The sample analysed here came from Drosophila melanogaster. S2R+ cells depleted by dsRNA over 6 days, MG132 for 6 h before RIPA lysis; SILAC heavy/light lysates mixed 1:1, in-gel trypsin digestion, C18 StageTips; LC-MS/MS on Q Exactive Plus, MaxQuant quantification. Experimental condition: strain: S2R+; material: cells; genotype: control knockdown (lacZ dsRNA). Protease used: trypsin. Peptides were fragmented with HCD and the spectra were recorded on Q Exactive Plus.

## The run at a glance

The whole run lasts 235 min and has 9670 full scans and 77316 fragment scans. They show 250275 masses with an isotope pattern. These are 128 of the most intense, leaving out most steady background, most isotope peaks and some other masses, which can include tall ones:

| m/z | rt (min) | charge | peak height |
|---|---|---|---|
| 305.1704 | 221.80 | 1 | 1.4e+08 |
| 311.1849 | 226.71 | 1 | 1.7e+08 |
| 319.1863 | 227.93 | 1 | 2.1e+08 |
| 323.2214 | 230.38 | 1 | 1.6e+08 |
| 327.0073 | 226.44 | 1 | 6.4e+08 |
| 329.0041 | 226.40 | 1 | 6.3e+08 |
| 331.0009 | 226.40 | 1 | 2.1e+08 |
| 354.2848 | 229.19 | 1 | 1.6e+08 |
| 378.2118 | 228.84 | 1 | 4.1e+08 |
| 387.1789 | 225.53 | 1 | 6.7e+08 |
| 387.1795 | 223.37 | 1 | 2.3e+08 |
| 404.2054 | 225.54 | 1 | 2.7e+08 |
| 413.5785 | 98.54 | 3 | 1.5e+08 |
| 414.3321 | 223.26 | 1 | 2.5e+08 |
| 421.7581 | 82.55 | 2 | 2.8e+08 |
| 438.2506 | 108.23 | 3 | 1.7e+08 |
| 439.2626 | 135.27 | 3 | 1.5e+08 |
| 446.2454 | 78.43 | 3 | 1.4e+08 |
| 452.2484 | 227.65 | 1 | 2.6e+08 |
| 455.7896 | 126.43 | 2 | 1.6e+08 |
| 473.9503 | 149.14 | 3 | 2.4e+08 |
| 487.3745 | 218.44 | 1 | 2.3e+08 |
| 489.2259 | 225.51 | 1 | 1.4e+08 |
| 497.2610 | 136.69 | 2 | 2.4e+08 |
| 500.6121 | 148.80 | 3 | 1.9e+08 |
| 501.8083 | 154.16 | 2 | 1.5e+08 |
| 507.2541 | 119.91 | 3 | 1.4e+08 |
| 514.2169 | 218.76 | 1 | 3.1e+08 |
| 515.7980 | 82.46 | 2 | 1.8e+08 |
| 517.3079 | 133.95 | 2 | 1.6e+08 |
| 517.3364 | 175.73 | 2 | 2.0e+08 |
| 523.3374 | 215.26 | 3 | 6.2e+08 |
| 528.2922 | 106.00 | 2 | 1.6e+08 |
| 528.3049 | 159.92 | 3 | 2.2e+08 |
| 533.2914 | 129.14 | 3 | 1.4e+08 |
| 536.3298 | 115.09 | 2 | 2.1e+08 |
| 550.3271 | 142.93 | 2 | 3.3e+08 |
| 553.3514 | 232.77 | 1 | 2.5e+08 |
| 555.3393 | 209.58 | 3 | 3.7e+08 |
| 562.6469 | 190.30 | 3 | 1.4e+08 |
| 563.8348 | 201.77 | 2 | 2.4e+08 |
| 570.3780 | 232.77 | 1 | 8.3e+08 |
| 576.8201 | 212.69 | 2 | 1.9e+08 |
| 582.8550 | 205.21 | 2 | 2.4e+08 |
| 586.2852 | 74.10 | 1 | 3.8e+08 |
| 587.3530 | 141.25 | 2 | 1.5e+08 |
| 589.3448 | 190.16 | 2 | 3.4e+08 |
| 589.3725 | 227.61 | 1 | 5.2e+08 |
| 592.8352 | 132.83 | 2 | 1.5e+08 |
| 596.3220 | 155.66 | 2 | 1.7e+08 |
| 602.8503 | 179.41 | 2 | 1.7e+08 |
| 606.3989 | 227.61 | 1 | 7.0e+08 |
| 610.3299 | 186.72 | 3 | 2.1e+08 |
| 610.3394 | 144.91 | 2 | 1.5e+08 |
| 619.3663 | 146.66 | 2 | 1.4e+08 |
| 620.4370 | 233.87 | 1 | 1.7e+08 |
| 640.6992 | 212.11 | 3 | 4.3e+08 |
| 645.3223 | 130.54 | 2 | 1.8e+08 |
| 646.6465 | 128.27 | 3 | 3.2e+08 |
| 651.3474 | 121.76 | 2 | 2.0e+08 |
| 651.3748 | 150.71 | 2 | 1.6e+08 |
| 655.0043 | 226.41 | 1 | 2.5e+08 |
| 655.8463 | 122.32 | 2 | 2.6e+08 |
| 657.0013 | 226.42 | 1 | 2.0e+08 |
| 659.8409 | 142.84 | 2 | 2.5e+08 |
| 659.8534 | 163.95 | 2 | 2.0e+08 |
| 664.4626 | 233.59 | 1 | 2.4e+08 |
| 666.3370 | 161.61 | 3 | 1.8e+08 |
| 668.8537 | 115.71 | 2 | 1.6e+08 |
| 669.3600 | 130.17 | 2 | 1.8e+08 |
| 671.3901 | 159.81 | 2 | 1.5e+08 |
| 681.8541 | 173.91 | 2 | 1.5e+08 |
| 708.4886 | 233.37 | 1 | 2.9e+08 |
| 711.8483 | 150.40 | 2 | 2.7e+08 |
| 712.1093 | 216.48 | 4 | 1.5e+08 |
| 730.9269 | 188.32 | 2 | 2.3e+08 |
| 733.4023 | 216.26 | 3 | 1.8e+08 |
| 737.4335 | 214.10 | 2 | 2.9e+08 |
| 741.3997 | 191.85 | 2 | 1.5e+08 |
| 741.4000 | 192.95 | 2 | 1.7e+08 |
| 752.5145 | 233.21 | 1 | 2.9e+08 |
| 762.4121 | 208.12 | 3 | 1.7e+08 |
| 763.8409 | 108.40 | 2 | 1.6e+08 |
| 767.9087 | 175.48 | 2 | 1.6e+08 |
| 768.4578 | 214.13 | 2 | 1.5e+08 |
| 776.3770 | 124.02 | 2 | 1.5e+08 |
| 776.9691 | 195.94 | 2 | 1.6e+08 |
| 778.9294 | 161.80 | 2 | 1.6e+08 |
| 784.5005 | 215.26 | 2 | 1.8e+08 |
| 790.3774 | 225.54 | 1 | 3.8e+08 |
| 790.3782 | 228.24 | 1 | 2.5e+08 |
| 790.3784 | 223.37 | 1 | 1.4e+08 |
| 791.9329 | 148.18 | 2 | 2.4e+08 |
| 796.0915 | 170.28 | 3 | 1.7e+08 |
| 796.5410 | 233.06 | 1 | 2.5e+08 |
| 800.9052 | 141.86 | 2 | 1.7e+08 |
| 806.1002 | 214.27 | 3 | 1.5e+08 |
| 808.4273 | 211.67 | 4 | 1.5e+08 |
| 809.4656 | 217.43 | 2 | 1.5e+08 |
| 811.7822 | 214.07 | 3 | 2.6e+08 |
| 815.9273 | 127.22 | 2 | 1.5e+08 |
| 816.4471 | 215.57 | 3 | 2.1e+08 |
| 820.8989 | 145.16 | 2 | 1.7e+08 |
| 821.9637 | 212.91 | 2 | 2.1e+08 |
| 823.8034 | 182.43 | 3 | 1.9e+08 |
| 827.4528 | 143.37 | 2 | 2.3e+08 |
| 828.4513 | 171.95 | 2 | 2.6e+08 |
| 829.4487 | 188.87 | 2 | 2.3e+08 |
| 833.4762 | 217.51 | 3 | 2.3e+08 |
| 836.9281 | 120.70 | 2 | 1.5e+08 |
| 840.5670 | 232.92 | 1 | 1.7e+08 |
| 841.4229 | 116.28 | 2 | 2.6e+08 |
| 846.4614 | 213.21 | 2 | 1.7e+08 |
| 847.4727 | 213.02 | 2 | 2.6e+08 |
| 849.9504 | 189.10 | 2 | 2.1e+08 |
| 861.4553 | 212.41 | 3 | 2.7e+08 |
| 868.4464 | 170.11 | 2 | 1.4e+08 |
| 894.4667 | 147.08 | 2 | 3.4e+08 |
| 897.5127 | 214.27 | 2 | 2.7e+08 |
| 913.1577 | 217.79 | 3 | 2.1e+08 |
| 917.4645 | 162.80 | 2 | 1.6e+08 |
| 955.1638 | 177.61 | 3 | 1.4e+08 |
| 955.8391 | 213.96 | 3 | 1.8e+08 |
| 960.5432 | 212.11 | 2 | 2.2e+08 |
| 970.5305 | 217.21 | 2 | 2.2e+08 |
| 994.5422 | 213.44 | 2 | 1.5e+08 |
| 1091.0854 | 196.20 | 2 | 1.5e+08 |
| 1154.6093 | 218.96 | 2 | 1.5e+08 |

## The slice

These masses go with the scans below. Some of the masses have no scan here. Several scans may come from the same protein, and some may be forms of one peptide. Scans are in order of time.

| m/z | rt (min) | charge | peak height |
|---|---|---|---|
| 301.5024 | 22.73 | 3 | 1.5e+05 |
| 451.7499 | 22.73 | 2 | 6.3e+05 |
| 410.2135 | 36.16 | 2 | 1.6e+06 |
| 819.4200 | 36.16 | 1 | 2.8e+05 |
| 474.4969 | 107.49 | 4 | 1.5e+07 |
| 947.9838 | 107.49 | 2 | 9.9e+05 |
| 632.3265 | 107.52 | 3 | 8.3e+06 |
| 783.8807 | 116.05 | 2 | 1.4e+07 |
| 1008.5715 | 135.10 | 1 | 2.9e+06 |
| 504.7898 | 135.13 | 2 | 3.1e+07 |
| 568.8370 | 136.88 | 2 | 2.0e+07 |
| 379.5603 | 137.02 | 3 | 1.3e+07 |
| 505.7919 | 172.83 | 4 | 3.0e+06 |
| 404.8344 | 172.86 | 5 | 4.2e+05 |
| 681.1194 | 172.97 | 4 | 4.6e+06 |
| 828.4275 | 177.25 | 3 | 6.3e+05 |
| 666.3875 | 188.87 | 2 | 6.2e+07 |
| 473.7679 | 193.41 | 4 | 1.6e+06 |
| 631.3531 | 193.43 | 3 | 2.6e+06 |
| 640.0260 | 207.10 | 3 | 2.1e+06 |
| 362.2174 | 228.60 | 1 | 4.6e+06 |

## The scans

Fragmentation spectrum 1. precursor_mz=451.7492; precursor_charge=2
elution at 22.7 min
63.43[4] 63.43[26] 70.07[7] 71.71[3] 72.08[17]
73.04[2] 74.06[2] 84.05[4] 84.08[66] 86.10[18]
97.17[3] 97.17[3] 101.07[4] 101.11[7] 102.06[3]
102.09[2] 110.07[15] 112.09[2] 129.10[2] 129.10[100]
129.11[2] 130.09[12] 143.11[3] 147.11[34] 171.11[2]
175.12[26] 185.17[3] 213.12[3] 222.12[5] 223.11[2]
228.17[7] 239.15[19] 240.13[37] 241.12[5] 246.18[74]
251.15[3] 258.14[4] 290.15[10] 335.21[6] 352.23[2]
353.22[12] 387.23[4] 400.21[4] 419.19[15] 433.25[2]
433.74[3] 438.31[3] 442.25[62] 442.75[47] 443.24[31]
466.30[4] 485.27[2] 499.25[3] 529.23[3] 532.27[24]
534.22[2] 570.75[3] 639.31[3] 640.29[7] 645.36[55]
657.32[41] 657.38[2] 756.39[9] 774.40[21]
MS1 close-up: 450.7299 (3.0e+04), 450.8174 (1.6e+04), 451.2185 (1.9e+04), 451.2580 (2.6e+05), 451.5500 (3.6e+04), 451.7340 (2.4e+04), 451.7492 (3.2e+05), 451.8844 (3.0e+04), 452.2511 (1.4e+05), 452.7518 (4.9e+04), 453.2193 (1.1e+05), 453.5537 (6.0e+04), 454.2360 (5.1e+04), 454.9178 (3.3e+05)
Top candidate: KEGGLGDVK (secure)
Protein: thioredoxin-dependent peroxiredoxin (Prx4, Q9V3Q4)
Interpreted peaks: y1-H2O = 129.10 | y2 = 246.18 | imm(K-NH3) = 84.08 | y7 = 645.36 | parent-H2O^2+ = 442.75 | b7 = 657.32 | b2-H2O = 240.13 | y1 = 147.11 | parent-NH3^2+ = 443.24 | y8 = 774.40 | imm(L/I) = 86.10 | imm(V) = 72.08 | y1-NH3 = 130.09 | b8 = 756.39 | y2-H2O = 228.17 | b7-NH3 = 640.29 | a1 = 101.11 | b2-NH3 = 241.12 | imm(E-H2O) = 84.05 | b2 = 258.14 | b7-H2O = 639.31 | imm(E) = 102.06 | b5 = 485.27 | int(GL) = 171.11

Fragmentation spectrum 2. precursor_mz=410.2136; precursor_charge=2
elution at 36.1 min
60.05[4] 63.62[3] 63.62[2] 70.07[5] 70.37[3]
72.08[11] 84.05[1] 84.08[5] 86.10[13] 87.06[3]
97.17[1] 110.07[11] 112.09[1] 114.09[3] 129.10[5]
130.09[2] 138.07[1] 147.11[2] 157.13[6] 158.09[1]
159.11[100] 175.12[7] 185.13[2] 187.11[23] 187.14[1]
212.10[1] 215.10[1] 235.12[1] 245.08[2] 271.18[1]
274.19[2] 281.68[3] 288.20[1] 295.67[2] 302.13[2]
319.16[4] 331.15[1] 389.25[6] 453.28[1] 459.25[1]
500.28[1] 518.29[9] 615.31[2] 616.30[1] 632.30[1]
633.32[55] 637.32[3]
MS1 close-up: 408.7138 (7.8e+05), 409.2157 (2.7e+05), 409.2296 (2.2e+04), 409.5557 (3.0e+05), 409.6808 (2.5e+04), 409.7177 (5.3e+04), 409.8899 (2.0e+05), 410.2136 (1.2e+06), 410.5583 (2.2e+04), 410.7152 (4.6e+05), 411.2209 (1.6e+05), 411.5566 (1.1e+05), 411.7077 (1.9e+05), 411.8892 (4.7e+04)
Top candidate: SVDETIR (probable)
Protein: thioredoxin-dependent peroxiredoxin (Prx4, Q9V3Q4)
Interpreted peaks: a2 = 159.11 | y5 = 633.32 | b2 = 187.11 | imm(L/I) = 86.10 | imm(V) = 72.08 | y4 = 518.29 | y1 = 175.12 | y3 = 389.25 | a1 = 60.05 | b3 = 302.13 | y5-H2O = 615.31 | int(DE) = 245.08 | int(VD) = 215.10 | y2 = 288.20 | y5-NH3 = 616.30 | imm(R-NH3) = 112.09 | y2-NH3 = 271.18 | imm(E-H2O) = 84.05 | y1-NH3 = 158.09 | y4-H2O = 500.28

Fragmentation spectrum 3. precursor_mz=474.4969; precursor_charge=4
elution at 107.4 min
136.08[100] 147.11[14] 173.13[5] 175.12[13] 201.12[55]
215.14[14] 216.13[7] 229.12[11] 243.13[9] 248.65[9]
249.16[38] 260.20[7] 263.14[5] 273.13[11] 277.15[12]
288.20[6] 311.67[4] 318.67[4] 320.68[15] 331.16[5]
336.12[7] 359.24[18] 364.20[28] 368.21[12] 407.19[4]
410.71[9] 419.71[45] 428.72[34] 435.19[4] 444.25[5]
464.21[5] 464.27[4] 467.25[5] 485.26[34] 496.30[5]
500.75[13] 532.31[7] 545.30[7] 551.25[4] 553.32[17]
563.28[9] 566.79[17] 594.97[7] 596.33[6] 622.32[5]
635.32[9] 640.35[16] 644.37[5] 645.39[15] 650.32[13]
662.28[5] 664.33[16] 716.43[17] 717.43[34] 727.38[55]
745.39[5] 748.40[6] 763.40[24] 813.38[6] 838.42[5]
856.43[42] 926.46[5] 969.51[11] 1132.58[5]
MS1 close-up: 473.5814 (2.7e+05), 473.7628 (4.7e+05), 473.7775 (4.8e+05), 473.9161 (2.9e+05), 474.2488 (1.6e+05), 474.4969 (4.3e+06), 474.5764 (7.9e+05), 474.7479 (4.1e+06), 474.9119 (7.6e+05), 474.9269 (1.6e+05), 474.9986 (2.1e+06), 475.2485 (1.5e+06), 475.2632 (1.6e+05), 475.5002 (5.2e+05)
Top candidate: ISKDYGVYLESSGHALR (secure)
Protein: thioredoxin-dependent peroxiredoxin (Prx4, Q9V3Q4)
Interpreted peaks: imm(Y) = 136.08 | b2 = 201.12 | y7 = 727.38 | y8-H2O^2+ = 419.71 | y8 = 856.43 | int(YL-CO) = 249.16 | y8^2+ = 428.72 | y9^2+ = 485.26 | y7^2+ = 364.20 | b7 = 763.40 | y3 = 359.24 | y5 = 553.32 | y10^2+ = 566.79 | b6 = 664.33 | y6 = 640.35 | y6^2+ = 320.68 | y1 = 175.12 | int(YL) = 277.15 | y9 = 969.51 | y4^2+ = 248.65 | y7^3+ = 243.13 | int(DYG) = 336.12 | int(SK) = 216.13 | y2 = 288.20 | int(KDYG) = 464.21 | y10 = 1132.58 | int(SKD) = 331.16 | b4 = 444.25 | b7-H2O = 745.39 | y4 = 496.30 | a2 = 173.13 | b8 = 926.46 | int(VY) = 263.14 | y8-H2O = 838.42 | int(KDY) = 407.19 | int(DYGV) = 435.19 | y6-H2O^2+ = 311.67

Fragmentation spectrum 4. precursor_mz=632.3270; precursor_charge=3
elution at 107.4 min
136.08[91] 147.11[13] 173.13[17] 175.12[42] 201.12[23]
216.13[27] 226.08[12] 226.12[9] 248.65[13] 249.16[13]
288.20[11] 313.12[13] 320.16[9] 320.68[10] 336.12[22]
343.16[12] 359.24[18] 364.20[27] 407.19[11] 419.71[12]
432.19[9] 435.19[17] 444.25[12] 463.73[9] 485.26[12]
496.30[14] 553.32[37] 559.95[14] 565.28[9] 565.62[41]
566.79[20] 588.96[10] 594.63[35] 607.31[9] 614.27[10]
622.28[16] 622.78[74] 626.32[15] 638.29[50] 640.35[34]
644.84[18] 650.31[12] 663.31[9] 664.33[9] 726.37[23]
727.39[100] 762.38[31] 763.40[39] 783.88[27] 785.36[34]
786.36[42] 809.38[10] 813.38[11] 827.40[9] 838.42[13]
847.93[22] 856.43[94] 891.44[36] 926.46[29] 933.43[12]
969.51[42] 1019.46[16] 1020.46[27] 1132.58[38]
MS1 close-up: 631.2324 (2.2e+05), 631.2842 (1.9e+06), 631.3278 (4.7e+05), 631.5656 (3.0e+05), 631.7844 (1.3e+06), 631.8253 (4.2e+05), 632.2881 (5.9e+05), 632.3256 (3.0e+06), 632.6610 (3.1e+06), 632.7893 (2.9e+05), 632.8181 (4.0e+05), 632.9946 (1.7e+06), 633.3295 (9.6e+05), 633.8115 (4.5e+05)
Same neutral mass as scan 3, at another charge and at about the same time. Recurring here: that scan's y6^2+, y7, y7^2+, y8, y9, y9^2+, y10 and y10^2+.
Top candidate: ISKDYGVYLESSGHALR (secure)
Protein: thioredoxin-dependent peroxiredoxin (Prx4, Q9V3Q4)
Interpreted peaks: y7 = 727.39 | y8 = 856.43 | imm(Y) = 136.08 | y9 = 969.51 | y1 = 175.12 | y15^3+ = 565.62 | b7 = 763.40 | y10 = 1132.58 | y5 = 553.32 | y16^2+ = 891.44 | y16^3+ = 594.63 | y6 = 640.35 | b8 = 926.46 | int(SK) = 216.13 | y14^2+ = 783.88 | y7^2+ = 364.20 | y13^2+ = 726.37 | b2 = 201.12 | y15^2+ = 847.93 | int(DYG) = 336.12 | y10^2+ = 566.79 | y12^2+ = 644.84 | y3 = 359.24 | a2 = 173.13 | int(DYGV) = 435.19 | parent-H2O^3+ = 626.32 | y4 = 496.30 | y8-H2O = 838.42 | y4^2+ = 248.65 | b4 = 444.25 | y9^2+ = 485.26 | y8-H2O^2+ = 419.71 | y2 = 288.20 | int(KDY) = 407.19 | y6^2+ = 320.68 | b6 = 664.33 | b8^2+ = 463.73 | int(YGV) = 320.16 | b5 = 607.31 | b12-NH3^2+ = 663.31

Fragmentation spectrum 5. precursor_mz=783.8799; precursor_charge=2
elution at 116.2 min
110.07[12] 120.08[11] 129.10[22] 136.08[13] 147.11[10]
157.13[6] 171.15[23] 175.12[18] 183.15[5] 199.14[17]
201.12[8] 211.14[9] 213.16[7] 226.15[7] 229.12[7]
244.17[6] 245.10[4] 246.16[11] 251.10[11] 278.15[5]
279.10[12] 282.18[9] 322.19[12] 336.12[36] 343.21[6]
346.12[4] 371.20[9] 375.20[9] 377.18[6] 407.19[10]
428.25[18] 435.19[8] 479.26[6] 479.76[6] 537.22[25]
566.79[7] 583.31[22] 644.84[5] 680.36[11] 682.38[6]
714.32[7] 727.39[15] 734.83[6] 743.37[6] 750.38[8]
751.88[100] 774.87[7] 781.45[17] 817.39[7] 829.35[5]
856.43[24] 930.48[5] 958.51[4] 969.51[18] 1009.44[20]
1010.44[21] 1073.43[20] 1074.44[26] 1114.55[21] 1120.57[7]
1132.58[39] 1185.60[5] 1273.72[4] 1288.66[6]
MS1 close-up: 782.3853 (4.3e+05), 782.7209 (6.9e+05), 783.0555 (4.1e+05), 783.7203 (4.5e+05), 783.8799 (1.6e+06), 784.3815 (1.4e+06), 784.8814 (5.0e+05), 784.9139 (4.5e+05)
Relative to scan 3, the neutral mass is about 328.21 Da lighter. The peaks in common include that scan's y1, y7, y8, y9, y10 and y10^2+. Shifted by that mass: scan 3's b6 to 336.12 (b3 here), b7 to 435.19 (b4 here).
Top candidate: DYGVYLESSGHALR (secure)
Protein: thioredoxin-dependent peroxiredoxin (Prx4, Q9V3Q4)
Interpreted peaks: y10 = 1132.58 | b3 = 336.12 | y8 = 856.43 | y10-H2O = 1114.55 | y9 = 969.51 | y1 = 175.12 | y7 = 727.39 | imm(Y) = 136.08 | b2 = 279.10 | int(HAL) = 322.19 | imm(H) = 110.07 | a2 = 251.10 | a4 = 407.19 | b4 = 435.19 | parent-H2O^2+ = 774.87 | y10^2+ = 566.79 | y12 = 1288.66 | y12^2+ = 644.84

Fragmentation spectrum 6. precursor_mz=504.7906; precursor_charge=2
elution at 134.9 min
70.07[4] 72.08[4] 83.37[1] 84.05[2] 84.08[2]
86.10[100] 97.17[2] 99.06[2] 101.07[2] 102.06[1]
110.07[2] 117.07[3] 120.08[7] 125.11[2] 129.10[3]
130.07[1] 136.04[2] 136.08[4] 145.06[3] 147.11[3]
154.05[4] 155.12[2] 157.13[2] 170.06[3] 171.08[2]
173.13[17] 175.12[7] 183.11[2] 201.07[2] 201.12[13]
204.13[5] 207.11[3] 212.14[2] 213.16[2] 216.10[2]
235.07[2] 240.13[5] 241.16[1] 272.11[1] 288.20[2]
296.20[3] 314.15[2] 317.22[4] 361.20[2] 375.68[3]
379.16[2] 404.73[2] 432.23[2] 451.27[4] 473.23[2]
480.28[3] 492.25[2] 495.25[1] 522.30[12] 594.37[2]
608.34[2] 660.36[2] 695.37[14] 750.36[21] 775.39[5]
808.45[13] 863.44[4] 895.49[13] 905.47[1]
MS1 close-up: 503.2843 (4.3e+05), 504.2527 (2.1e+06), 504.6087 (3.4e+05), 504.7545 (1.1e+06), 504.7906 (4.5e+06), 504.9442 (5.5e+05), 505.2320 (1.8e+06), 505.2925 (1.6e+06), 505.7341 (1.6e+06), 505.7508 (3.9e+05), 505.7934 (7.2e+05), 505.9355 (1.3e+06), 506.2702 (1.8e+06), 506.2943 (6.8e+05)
Top candidate: LSLSQYLGK (secure)
Protein: thioredoxin-dependent peroxiredoxin (Prx4, Q9V3Q4)
Interpreted peaks: imm(L/I) = 86.10 | a2 = 173.13 | y6 = 695.37 | y7 = 808.45 | b2 = 201.12 | y8 = 895.49 | y2 = 204.13 | imm(Y) = 136.08 | y3 = 317.22 | y1-H2O = 129.10 | y4 = 480.28 | y1 = 147.11 | b3-H2O = 296.20 | int(SQ) = 216.10 | b2-H2O = 183.11 | imm(K-NH3) = 84.08 | y5 = 608.34 | y7^2+ = 404.73 | int(LSQY) = 492.25 | imm(Q) = 101.07 | int(SQY) = 379.16 | imm(Q-NH3) = 84.05

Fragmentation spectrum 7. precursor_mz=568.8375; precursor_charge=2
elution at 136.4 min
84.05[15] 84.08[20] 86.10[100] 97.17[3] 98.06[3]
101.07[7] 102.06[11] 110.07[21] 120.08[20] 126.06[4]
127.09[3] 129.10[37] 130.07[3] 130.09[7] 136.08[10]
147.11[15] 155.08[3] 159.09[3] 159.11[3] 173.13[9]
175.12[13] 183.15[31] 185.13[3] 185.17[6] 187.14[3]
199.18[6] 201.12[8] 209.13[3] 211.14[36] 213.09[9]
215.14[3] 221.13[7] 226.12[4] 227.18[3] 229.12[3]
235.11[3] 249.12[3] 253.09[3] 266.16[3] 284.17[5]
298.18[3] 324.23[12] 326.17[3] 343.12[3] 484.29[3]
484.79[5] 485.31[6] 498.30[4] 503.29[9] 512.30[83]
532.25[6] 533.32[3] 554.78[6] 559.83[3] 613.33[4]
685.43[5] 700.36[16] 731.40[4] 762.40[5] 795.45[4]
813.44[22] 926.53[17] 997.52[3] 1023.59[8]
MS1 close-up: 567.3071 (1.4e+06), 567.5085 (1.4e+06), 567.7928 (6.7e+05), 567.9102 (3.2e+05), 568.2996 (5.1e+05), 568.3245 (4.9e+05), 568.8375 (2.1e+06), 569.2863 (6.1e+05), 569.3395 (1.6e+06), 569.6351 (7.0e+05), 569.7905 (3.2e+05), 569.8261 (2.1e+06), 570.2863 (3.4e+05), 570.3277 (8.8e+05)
Top candidate: IPLLSDLTHK (secure)
Protein: thioredoxin-dependent peroxiredoxin (Prx4, Q9V3Q4)
Interpreted peaks: imm(L/I) = 86.10 | y9^2+ = 512.30 | y1-H2O = 129.10 | b2 = 211.14 | a2 = 183.15 | y7 = 813.44 | imm(H) = 110.07 | imm(K-NH3) = 84.08 | y8 = 926.53 | y6 = 700.36 | y1 = 147.11 | b3 = 324.23 | int(LS-CO) = 173.13 | y9-H2O^2+ = 503.29 | y9 = 1023.59 | int(LS) = 201.12 | y1-NH3 = 130.09 | int(LL-CO) = 199.18 | y2 = 284.17 | y5 = 613.33 | y4 = 498.30 | parent-H2O^2+ = 559.83 | int(LL) = 227.18 | int(LT-CO) = 187.14 | int(DL) = 229.12 | int(LT) = 215.14 | y2-H2O = 266.16

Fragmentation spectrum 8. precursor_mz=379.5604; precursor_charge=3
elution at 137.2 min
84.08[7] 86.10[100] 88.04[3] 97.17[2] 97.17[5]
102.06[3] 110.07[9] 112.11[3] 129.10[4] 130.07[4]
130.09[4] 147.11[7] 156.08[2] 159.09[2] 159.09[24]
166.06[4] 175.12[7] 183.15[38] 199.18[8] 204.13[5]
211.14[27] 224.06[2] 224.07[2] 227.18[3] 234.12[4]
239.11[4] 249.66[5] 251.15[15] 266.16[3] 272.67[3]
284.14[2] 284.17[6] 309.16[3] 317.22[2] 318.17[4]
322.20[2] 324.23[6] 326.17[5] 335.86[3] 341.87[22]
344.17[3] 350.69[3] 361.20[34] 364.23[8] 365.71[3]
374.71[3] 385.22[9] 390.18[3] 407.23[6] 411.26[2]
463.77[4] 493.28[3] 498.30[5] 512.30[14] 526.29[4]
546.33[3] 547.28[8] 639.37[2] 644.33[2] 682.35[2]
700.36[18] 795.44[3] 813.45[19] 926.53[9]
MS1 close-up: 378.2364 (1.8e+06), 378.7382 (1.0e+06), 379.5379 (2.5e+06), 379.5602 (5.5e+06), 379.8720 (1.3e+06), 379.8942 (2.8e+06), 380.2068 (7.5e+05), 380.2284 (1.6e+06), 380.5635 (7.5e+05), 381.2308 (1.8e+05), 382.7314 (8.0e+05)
Same neutral mass as scan 7, at another charge. The peaks in common include scan 7's b3, y1, y2, y4, y6, y7, y8 and y9^2+.
Top candidate: IPLLSDLTHK (secure)
Protein: thioredoxin-dependent peroxiredoxin (Prx4, Q9V3Q4)
Interpreted peaks: imm(L/I) = 86.10 | a2 = 183.15 | b2 = 211.14 | y9^3+ = 341.87 | y7 = 813.45 | y6 = 700.36 | y9^2+ = 512.30 | imm(H) = 110.07 | y3 = 385.22 | y8 = 926.53 | int(LL-CO) = 199.18 | imm(K-NH3) = 84.08 | y1 = 147.11 | y7^2+ = 407.23 | b3 = 324.23 | y2 = 284.17 | y4 = 498.30 | y4^2+ = 249.66 | y8^2+ = 463.77 | int(PLLSD) = 526.29 | y1-H2O = 129.10 | int(TH) = 239.11 | y1-NH3 = 130.09 | imm(D) = 88.04 | int(LL) = 227.18 | y2-H2O = 266.16 | y7-H2O = 795.44 | y6^2+ = 350.69 | int(PLLS) = 411.26 | b6 = 639.37 | y6-H2O = 682.35

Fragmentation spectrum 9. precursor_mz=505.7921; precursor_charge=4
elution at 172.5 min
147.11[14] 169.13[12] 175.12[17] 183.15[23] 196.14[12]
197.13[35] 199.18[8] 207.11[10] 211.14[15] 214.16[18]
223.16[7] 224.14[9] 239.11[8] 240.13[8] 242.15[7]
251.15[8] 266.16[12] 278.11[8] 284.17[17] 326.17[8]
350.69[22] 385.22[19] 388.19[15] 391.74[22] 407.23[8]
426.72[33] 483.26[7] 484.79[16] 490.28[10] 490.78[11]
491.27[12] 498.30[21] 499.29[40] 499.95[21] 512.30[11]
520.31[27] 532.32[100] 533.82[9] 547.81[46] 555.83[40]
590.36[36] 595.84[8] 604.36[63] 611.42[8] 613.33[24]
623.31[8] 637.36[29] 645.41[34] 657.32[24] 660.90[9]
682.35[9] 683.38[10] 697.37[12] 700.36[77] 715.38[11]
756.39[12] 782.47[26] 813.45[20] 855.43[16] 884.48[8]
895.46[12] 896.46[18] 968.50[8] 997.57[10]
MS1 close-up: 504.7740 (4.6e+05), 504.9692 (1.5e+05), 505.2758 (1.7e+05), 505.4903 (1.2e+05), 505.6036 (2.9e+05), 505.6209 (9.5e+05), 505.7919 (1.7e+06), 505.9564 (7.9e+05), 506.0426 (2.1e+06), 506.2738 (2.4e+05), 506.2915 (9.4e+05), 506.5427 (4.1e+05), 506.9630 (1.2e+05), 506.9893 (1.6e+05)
Compared with scan 7, the neutral mass is about 883.48 Da heavier. The peaks in common include that scan's y1, y2, y4, y5, y6, y7 and y9^2+.
Top candidate: KEGGLGDVKIPLLSDLTHK (secure)
Protein: thioredoxin-dependent peroxiredoxin (Prx4, Q9V3Q4)
Interpreted peaks: y6 = 700.36 | b12^2+ = 604.36 | b11^2+ = 547.81 | b10^2+ = 499.29 | y5 = 613.33 | b7 = 657.32 | y6^2+ = 350.69 | y4 = 498.30 | y7 = 813.45 | y3 = 385.22 | y2 = 284.17 | y1 = 147.11 | b8 = 756.39 | y2-H2O = 266.16 | y9^2+ = 512.30 | b10 = 997.57 | b10-H2O^2+ = 490.28 | y6-H2O = 682.35 | b13^2+ = 660.90 | b2-H2O = 240.13 | b12-NH3^2+ = 595.84 | b9 = 884.48 | y7^2+ = 407.23

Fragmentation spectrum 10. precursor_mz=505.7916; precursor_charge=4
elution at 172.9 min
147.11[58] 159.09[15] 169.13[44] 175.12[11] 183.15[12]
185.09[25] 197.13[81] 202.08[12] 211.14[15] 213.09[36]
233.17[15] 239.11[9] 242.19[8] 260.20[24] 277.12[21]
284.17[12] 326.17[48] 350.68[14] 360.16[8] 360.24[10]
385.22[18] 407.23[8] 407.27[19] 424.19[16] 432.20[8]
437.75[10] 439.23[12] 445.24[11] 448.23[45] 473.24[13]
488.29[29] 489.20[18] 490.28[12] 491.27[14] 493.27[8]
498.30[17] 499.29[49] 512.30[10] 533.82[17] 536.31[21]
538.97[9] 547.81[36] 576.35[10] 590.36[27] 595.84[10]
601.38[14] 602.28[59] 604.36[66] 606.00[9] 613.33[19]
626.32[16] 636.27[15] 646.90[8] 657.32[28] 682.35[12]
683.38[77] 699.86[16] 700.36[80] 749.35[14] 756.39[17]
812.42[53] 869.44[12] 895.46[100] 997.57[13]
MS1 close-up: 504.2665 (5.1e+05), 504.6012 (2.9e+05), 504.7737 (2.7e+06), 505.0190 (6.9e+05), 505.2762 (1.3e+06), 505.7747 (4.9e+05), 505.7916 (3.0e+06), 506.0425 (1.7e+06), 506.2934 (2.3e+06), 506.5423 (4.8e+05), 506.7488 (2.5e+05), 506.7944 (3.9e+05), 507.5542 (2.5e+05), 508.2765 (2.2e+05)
Same precursor as scan 9 and at about the same time. The peaks in common include scan 9's y2, y3, y4, y5, y6, y6^2+, y7^2+ and y9^2+.
Top candidate: KEGGLGDVKIPLLSDLTHK (secure)
Protein: thioredoxin-dependent peroxiredoxin (Prx4, Q9V3Q4)
Interpreted peaks: y6 = 700.36 | b12^2+ = 604.36 | y1 = 147.11 | b10^2+ = 499.29 | b11^2+ = 547.81 | b7 = 657.32 | y5 = 613.33 | y3 = 385.22 | y4 = 498.30 | b8 = 756.39 | y6^2+ = 350.68 | b10 = 997.57 | y2 = 284.17 | y6-H2O = 682.35 | b10-H2O^2+ = 490.28 | y9^2+ = 512.30 | b12-NH3^2+ = 595.84 | y7^2+ = 407.23

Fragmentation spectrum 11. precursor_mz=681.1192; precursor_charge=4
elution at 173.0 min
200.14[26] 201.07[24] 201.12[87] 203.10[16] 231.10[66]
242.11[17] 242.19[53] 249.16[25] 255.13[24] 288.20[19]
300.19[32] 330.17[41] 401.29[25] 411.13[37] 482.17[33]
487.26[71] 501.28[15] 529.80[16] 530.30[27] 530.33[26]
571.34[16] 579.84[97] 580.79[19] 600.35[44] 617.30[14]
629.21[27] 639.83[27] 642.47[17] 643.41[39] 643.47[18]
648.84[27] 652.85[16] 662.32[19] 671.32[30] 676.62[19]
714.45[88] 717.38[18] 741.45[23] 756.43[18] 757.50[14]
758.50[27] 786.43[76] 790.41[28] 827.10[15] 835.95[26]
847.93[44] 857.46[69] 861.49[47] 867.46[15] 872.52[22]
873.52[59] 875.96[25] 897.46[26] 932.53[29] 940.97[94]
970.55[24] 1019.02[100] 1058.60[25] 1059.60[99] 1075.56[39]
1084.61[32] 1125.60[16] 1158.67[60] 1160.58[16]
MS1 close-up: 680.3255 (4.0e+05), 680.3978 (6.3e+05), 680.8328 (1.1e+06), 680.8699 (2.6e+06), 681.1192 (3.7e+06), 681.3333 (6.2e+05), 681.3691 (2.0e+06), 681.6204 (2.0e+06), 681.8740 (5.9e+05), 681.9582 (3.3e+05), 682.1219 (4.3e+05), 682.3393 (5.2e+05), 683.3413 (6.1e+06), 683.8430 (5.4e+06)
Top candidate: IKTEVIGVSVDSHFTHLAWINTPR via the M+1 peak (secure)
Protein: thioredoxin-dependent peroxiredoxin (Prx4, Q9V3Q4)
Interpreted peaks: y18^2+ = 1019.02 | y16^2+ = 940.97 | y6 = 786.43 | y4 = 487.26 | y7 = 857.46 | b2 = 242.19 | y5 = 600.35 | y14^2+ = 847.93 | int(TEV) = 330.17 | y19^2+ = 1075.56 | y13^2+ = 790.41 | y15^2+ = 897.46 | b16^2+ = 875.96 | y8 = 970.55 | b7 = 741.45 | parent-NH3^4+ = 676.62 | y19^3+ = 717.38 | b5 = 571.34 | y22^3+ = 827.10

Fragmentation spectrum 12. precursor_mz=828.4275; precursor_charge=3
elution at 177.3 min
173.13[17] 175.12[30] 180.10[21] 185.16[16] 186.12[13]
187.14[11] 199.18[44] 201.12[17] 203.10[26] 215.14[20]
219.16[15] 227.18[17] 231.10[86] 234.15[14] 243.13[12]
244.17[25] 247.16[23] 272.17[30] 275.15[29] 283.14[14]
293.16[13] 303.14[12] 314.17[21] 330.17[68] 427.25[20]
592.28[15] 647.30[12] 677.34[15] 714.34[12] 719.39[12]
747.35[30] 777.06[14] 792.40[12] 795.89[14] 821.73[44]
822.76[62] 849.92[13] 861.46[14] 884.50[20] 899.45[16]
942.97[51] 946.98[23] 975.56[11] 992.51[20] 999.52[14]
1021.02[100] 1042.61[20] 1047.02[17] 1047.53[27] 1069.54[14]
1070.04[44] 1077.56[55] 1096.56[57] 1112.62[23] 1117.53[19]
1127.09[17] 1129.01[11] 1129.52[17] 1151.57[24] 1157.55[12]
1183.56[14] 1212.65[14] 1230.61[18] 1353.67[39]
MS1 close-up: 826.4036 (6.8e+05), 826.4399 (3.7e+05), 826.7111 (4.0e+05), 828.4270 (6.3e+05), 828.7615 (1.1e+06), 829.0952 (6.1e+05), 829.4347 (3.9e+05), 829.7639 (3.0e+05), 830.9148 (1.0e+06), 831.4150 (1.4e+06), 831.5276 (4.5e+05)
Top candidate: TEVIGVSVDSHFTHLAW[+3.9949]INTPR (favoured)
Protein: thioredoxin-dependent peroxiredoxin (Prx4, Q9V3Q4), if the peptide is right
Interpreted peaks: y18^2+ = 1021.02 | b2 = 231.10 | b3 = 330.17 | parent-NH3^3+ = 822.76 | y19^2+ = 1077.56 | y16^2+ = 942.97 | y2 = 272.17 | y1 = 175.12 | b19-NH3^2+ = 1047.53 | a2 = 203.10 | y17^2+ = 992.51 | y20^2+ = 1127.09 | b19-H2O^2+ = 1047.02 | y15^2+ = 899.45 | y7 = 861.46 | y10 = 1212.65 | y14^2+ = 849.92 | y13^2+ = 792.40

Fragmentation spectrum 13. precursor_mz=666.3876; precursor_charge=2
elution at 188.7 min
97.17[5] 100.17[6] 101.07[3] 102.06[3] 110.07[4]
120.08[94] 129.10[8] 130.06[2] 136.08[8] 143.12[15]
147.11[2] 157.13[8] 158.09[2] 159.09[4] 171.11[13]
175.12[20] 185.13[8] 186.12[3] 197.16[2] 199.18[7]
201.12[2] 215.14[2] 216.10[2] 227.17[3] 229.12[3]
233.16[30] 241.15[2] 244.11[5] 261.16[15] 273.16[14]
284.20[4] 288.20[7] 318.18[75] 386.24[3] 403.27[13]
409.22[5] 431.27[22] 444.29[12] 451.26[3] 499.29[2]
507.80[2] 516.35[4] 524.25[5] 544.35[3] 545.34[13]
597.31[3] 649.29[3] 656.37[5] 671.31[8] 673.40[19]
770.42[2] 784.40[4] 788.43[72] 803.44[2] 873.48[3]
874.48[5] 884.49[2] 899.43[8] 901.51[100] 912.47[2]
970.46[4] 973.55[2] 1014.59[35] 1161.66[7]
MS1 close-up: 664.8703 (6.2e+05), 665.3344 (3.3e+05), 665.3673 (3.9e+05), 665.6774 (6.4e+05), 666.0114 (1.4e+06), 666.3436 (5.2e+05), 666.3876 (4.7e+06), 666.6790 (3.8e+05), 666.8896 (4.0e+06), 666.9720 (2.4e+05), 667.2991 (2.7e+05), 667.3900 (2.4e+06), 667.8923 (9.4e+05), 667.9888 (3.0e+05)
Top candidate: GLFIIDQTGVLR (secure)
Protein: thioredoxin-dependent peroxiredoxin (Prx4, Q9V3Q4)
Interpreted peaks: y8 = 901.51 | imm(F) = 120.08 | b3 = 318.18 | y7 = 788.43 | y9 = 1014.59 | int(LF-CO) = 233.16 | b4 = 431.27 | y1 = 175.12 | y6 = 673.40 | int(LF) = 261.16 | a2 = 143.12 | y5 = 545.34 | b2 = 171.11 | a4 = 403.27 | y4 = 444.29 | y10 = 1161.66 | int(II-CO) = 199.18 | y2 = 288.20 | y6-NH3 = 656.37 | a5 = 516.35 | b5 = 544.35 | imm(Q) = 101.07 | int(II) = 227.17 | y8^2+ = 451.26 | int(ID) = 229.12 | b7-NH3 = 770.42 | y9-NH3^2+ = 499.29 | y8-NH3 = 884.49 | y1-NH3 = 158.09 | y9^2+ = 507.80 | int(ID-CO) = 201.12

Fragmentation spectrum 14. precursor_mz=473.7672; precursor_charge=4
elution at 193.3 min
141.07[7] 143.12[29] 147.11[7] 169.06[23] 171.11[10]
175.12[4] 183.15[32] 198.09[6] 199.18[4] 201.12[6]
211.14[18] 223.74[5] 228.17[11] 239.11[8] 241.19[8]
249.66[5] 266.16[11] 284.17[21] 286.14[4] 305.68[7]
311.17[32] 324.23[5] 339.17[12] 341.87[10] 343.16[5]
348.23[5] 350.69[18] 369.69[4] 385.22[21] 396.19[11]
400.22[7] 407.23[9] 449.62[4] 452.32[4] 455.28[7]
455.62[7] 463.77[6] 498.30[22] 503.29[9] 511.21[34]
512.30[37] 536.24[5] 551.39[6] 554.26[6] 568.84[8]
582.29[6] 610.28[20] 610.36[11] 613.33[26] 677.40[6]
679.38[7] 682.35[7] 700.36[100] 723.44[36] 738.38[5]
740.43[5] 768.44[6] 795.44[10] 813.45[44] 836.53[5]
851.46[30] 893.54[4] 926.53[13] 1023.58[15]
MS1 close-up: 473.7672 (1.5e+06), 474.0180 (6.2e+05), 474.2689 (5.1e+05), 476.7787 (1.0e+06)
Relative to scan 10, the neutral mass is about 128.10 Da lighter. Recurring here: that scan's y2, y3, y4, y5, y6, y6^2+, y7^2+ and y9^2+.
Top candidate: EGGLGDVKIPLLSDLTHK (secure)
Protein: thioredoxin-dependent peroxiredoxin (Prx4, Q9V3Q4)
Interpreted peaks: y6 = 700.36 | y7 = 813.45 | y9^2+ = 512.30 | b6-H2O = 511.21 | int(IP-CO) = 183.15 | b9-H2O = 851.46 | int(GL-CO) = 143.12 | y5 = 613.33 | b2-H2O = 169.06 | y4 = 498.30 | y3 = 385.22 | y2 = 284.17 | b7-H2O = 610.28 | y6^2+ = 350.69 | int(IP) = 211.14 | y9 = 1023.58 | y8 = 926.53 | b4-H2O = 339.17 | int(VK) = 228.17 | y2-H2O = 266.16 | b5-H2O = 396.19 | int(GL) = 171.11 | y7-H2O = 795.44 | y9^3+ = 341.87 | y7^2+ = 407.23 | y9-H2O^2+ = 503.29 | y10^2+ = 568.84 | int(TH) = 239.11 | y6-H2O = 682.35 | int(GDVK) = 400.22 | y1 = 147.11 | y12^3+ isotope = 455.62 | y12^3+ = 455.28 | y14^2+ = 768.44 | y8^2+ = 463.77 | int(LS) = 201.12 | y4^2+ = 249.66 | int(GLGD) = 343.16 | b8-H2O = 738.38 | int(IPL) = 324.23 | b8-H2O^2+ = 369.69 | int(LGD) = 286.14 | int(KIPL) = 452.32

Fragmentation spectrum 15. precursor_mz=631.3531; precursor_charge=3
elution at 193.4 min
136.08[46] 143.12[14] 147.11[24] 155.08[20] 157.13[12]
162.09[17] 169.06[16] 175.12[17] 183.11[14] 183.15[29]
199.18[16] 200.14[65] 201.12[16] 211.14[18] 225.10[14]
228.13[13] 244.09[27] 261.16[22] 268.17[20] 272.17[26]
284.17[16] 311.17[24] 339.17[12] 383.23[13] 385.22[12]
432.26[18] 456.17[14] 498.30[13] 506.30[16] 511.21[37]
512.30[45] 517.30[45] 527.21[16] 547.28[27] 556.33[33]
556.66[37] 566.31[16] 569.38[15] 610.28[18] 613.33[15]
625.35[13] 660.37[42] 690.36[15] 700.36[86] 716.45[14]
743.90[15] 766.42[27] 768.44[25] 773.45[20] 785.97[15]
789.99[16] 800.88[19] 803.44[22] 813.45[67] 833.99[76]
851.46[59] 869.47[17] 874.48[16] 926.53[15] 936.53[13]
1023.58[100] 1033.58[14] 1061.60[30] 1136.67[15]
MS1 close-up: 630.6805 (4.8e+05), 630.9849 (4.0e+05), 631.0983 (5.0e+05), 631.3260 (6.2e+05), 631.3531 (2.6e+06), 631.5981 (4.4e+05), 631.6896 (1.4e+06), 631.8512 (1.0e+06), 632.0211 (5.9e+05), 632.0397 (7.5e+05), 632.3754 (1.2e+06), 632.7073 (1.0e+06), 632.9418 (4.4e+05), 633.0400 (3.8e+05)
Same neutral mass as scan 14, in a different charge state and at about the same time. The peaks in common include that scan's y4, y5, y6, y7, y8, y9, y9^2+ and y14^2+.
Top candidate: EGGLGDVKIPLLSDLTHK (secure)
Protein: thioredoxin-dependent peroxiredoxin (Prx4, Q9V3Q4)
Interpreted peaks: y9 = 1023.58 | y6 = 700.36 | y7 = 813.45 | b9-H2O = 851.46 | y9^2+ = 512.30 | b6-H2O = 511.21 | b11-H2O = 1061.60 | int(IP-CO) = 183.15 | b3 = 244.09 | y14^2+ = 768.44 | y1 = 147.11 | b7-H2O = 610.28 | int(IP) = 211.14 | b9 = 869.47 | int(LS) = 201.12 | y2 = 284.17 | b2-H2O = 169.06 | y8 = 926.53 | y5 = 613.33 | y10 = 1136.67 | int(LS-H2O) = 183.11 | y4 = 498.30 | parent-H2O^3+ = 625.35 | int(GGL) = 228.13 | y3 = 385.22 | b4-H2O = 339.17

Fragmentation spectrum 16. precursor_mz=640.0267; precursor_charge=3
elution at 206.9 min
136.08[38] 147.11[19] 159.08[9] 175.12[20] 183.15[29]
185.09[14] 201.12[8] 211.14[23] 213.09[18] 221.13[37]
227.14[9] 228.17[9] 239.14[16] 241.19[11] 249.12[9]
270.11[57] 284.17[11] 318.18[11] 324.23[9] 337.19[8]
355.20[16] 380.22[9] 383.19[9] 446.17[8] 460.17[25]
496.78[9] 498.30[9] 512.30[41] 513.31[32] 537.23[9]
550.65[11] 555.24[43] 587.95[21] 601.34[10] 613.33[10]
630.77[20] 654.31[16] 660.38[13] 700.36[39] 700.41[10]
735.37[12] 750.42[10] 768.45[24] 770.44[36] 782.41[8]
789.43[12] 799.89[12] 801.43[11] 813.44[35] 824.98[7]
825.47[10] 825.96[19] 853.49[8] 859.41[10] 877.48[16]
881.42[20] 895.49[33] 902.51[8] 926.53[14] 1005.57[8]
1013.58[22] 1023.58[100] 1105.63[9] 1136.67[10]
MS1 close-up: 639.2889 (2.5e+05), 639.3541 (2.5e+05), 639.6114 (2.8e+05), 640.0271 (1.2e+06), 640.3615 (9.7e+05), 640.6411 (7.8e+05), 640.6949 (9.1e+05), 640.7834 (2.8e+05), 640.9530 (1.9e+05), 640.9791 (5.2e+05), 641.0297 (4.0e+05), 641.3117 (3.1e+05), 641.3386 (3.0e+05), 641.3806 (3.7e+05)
Against scan 14, the neutral mass is about 26.02 Da heavier. Shared peaks include that scan's y4, y5, y6, y7, y8, y9, y9^2+ and y14^2+.
Top candidate: [+26.0157]-EGGLGDVKIPLLSDLTHK (probable)
Protein: thioredoxin-dependent peroxiredoxin (Prx4, Q9V3Q4)
Interpreted peaks: y9 = 1023.58 | b3 = 270.11 | b6 = 555.24 | y9^2+ = 512.30 | y6 = 700.36 | y7 = 813.44 | b9 = 895.49 | int(IP-CO) = 183.15 | y14^2+ = 768.45 | int(IP) = 211.14 | y1 = 147.11 | b2 = 213.09 | b7 = 654.31 | a4 = 355.20 | b9-H2O = 877.48 | a2 = 185.09 | y8 = 926.53 | y2 = 284.17 | y5 = 613.33 | y10 = 1136.67 | b12-NH3^2+ = 601.34 | int(VK) = 228.17 | y4 = 498.30 | b10^2+ = 496.78 | int(IPL) = 324.23 | b4 = 383.19 | b6-H2O = 537.23 | b11 = 1105.63 | b8 = 782.41 | y16^2+ = 853.49 | int(LS) = 201.12 | y9-H2O = 1005.57 | y15^2+ = 824.98

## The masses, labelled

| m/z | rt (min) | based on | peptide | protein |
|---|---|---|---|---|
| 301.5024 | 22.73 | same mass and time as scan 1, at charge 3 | KEGGLGDVK | Prx4 |
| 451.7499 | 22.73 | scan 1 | KEGGLGDVK | Prx4 |
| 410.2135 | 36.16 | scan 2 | SVDETIR | Prx4 |
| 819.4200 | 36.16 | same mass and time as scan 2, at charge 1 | SVDETIR | Prx4 |
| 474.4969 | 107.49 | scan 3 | ISKDYGVYLESSGHALR | Prx4 |
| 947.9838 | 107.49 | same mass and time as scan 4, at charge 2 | ISKDYGVYLESSGHALR | Prx4 |
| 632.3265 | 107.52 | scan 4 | ISKDYGVYLESSGHALR | Prx4 |
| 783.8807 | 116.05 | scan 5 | DYGVYLESSGHALR | Prx4 |
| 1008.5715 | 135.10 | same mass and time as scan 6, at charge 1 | LSLSQYLGK | Prx4 |
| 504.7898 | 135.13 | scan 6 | LSLSQYLGK | Prx4 |
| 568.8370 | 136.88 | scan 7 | IPLLSDLTHK | Prx4 |
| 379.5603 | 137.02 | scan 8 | IPLLSDLTHK | Prx4 |
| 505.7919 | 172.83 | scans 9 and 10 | KEGGLGDVKIPLLSDLTHK | Prx4 |
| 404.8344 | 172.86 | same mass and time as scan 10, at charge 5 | KEGGLGDVKIPLLSDLTHK | Prx4 |
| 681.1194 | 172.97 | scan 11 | IKTEVIGVSVDSHFTHLAWINTPR via the M+1 peak | Prx4 |
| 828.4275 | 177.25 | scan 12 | TEVIGVSVDSHFTHLAW[+3.9949]INTPR (uncertain) | Prx4, if the peptide is right |
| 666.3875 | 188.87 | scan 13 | GLFIIDQTGVLR | Prx4 |
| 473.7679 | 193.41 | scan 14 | EGGLGDVKIPLLSDLTHK | Prx4 |
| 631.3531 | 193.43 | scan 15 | EGGLGDVKIPLLSDLTHK | Prx4 |
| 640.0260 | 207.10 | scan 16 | [+26.0157]-EGGLGDVKIPLLSDLTHK | Prx4 |
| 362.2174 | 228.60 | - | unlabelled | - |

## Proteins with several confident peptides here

- Scans 1, 2, 3, 4, 5, 6, 7, 8, 9, 10, 11, 13, 14, 15 and 16: 10 peptides of thioredoxin-dependent peroxiredoxin (Prx4, Q9V3Q4). These scans cover residues 72-80, 112-183 and 195-201 of its 242 residues. Scan 12 may belong here too.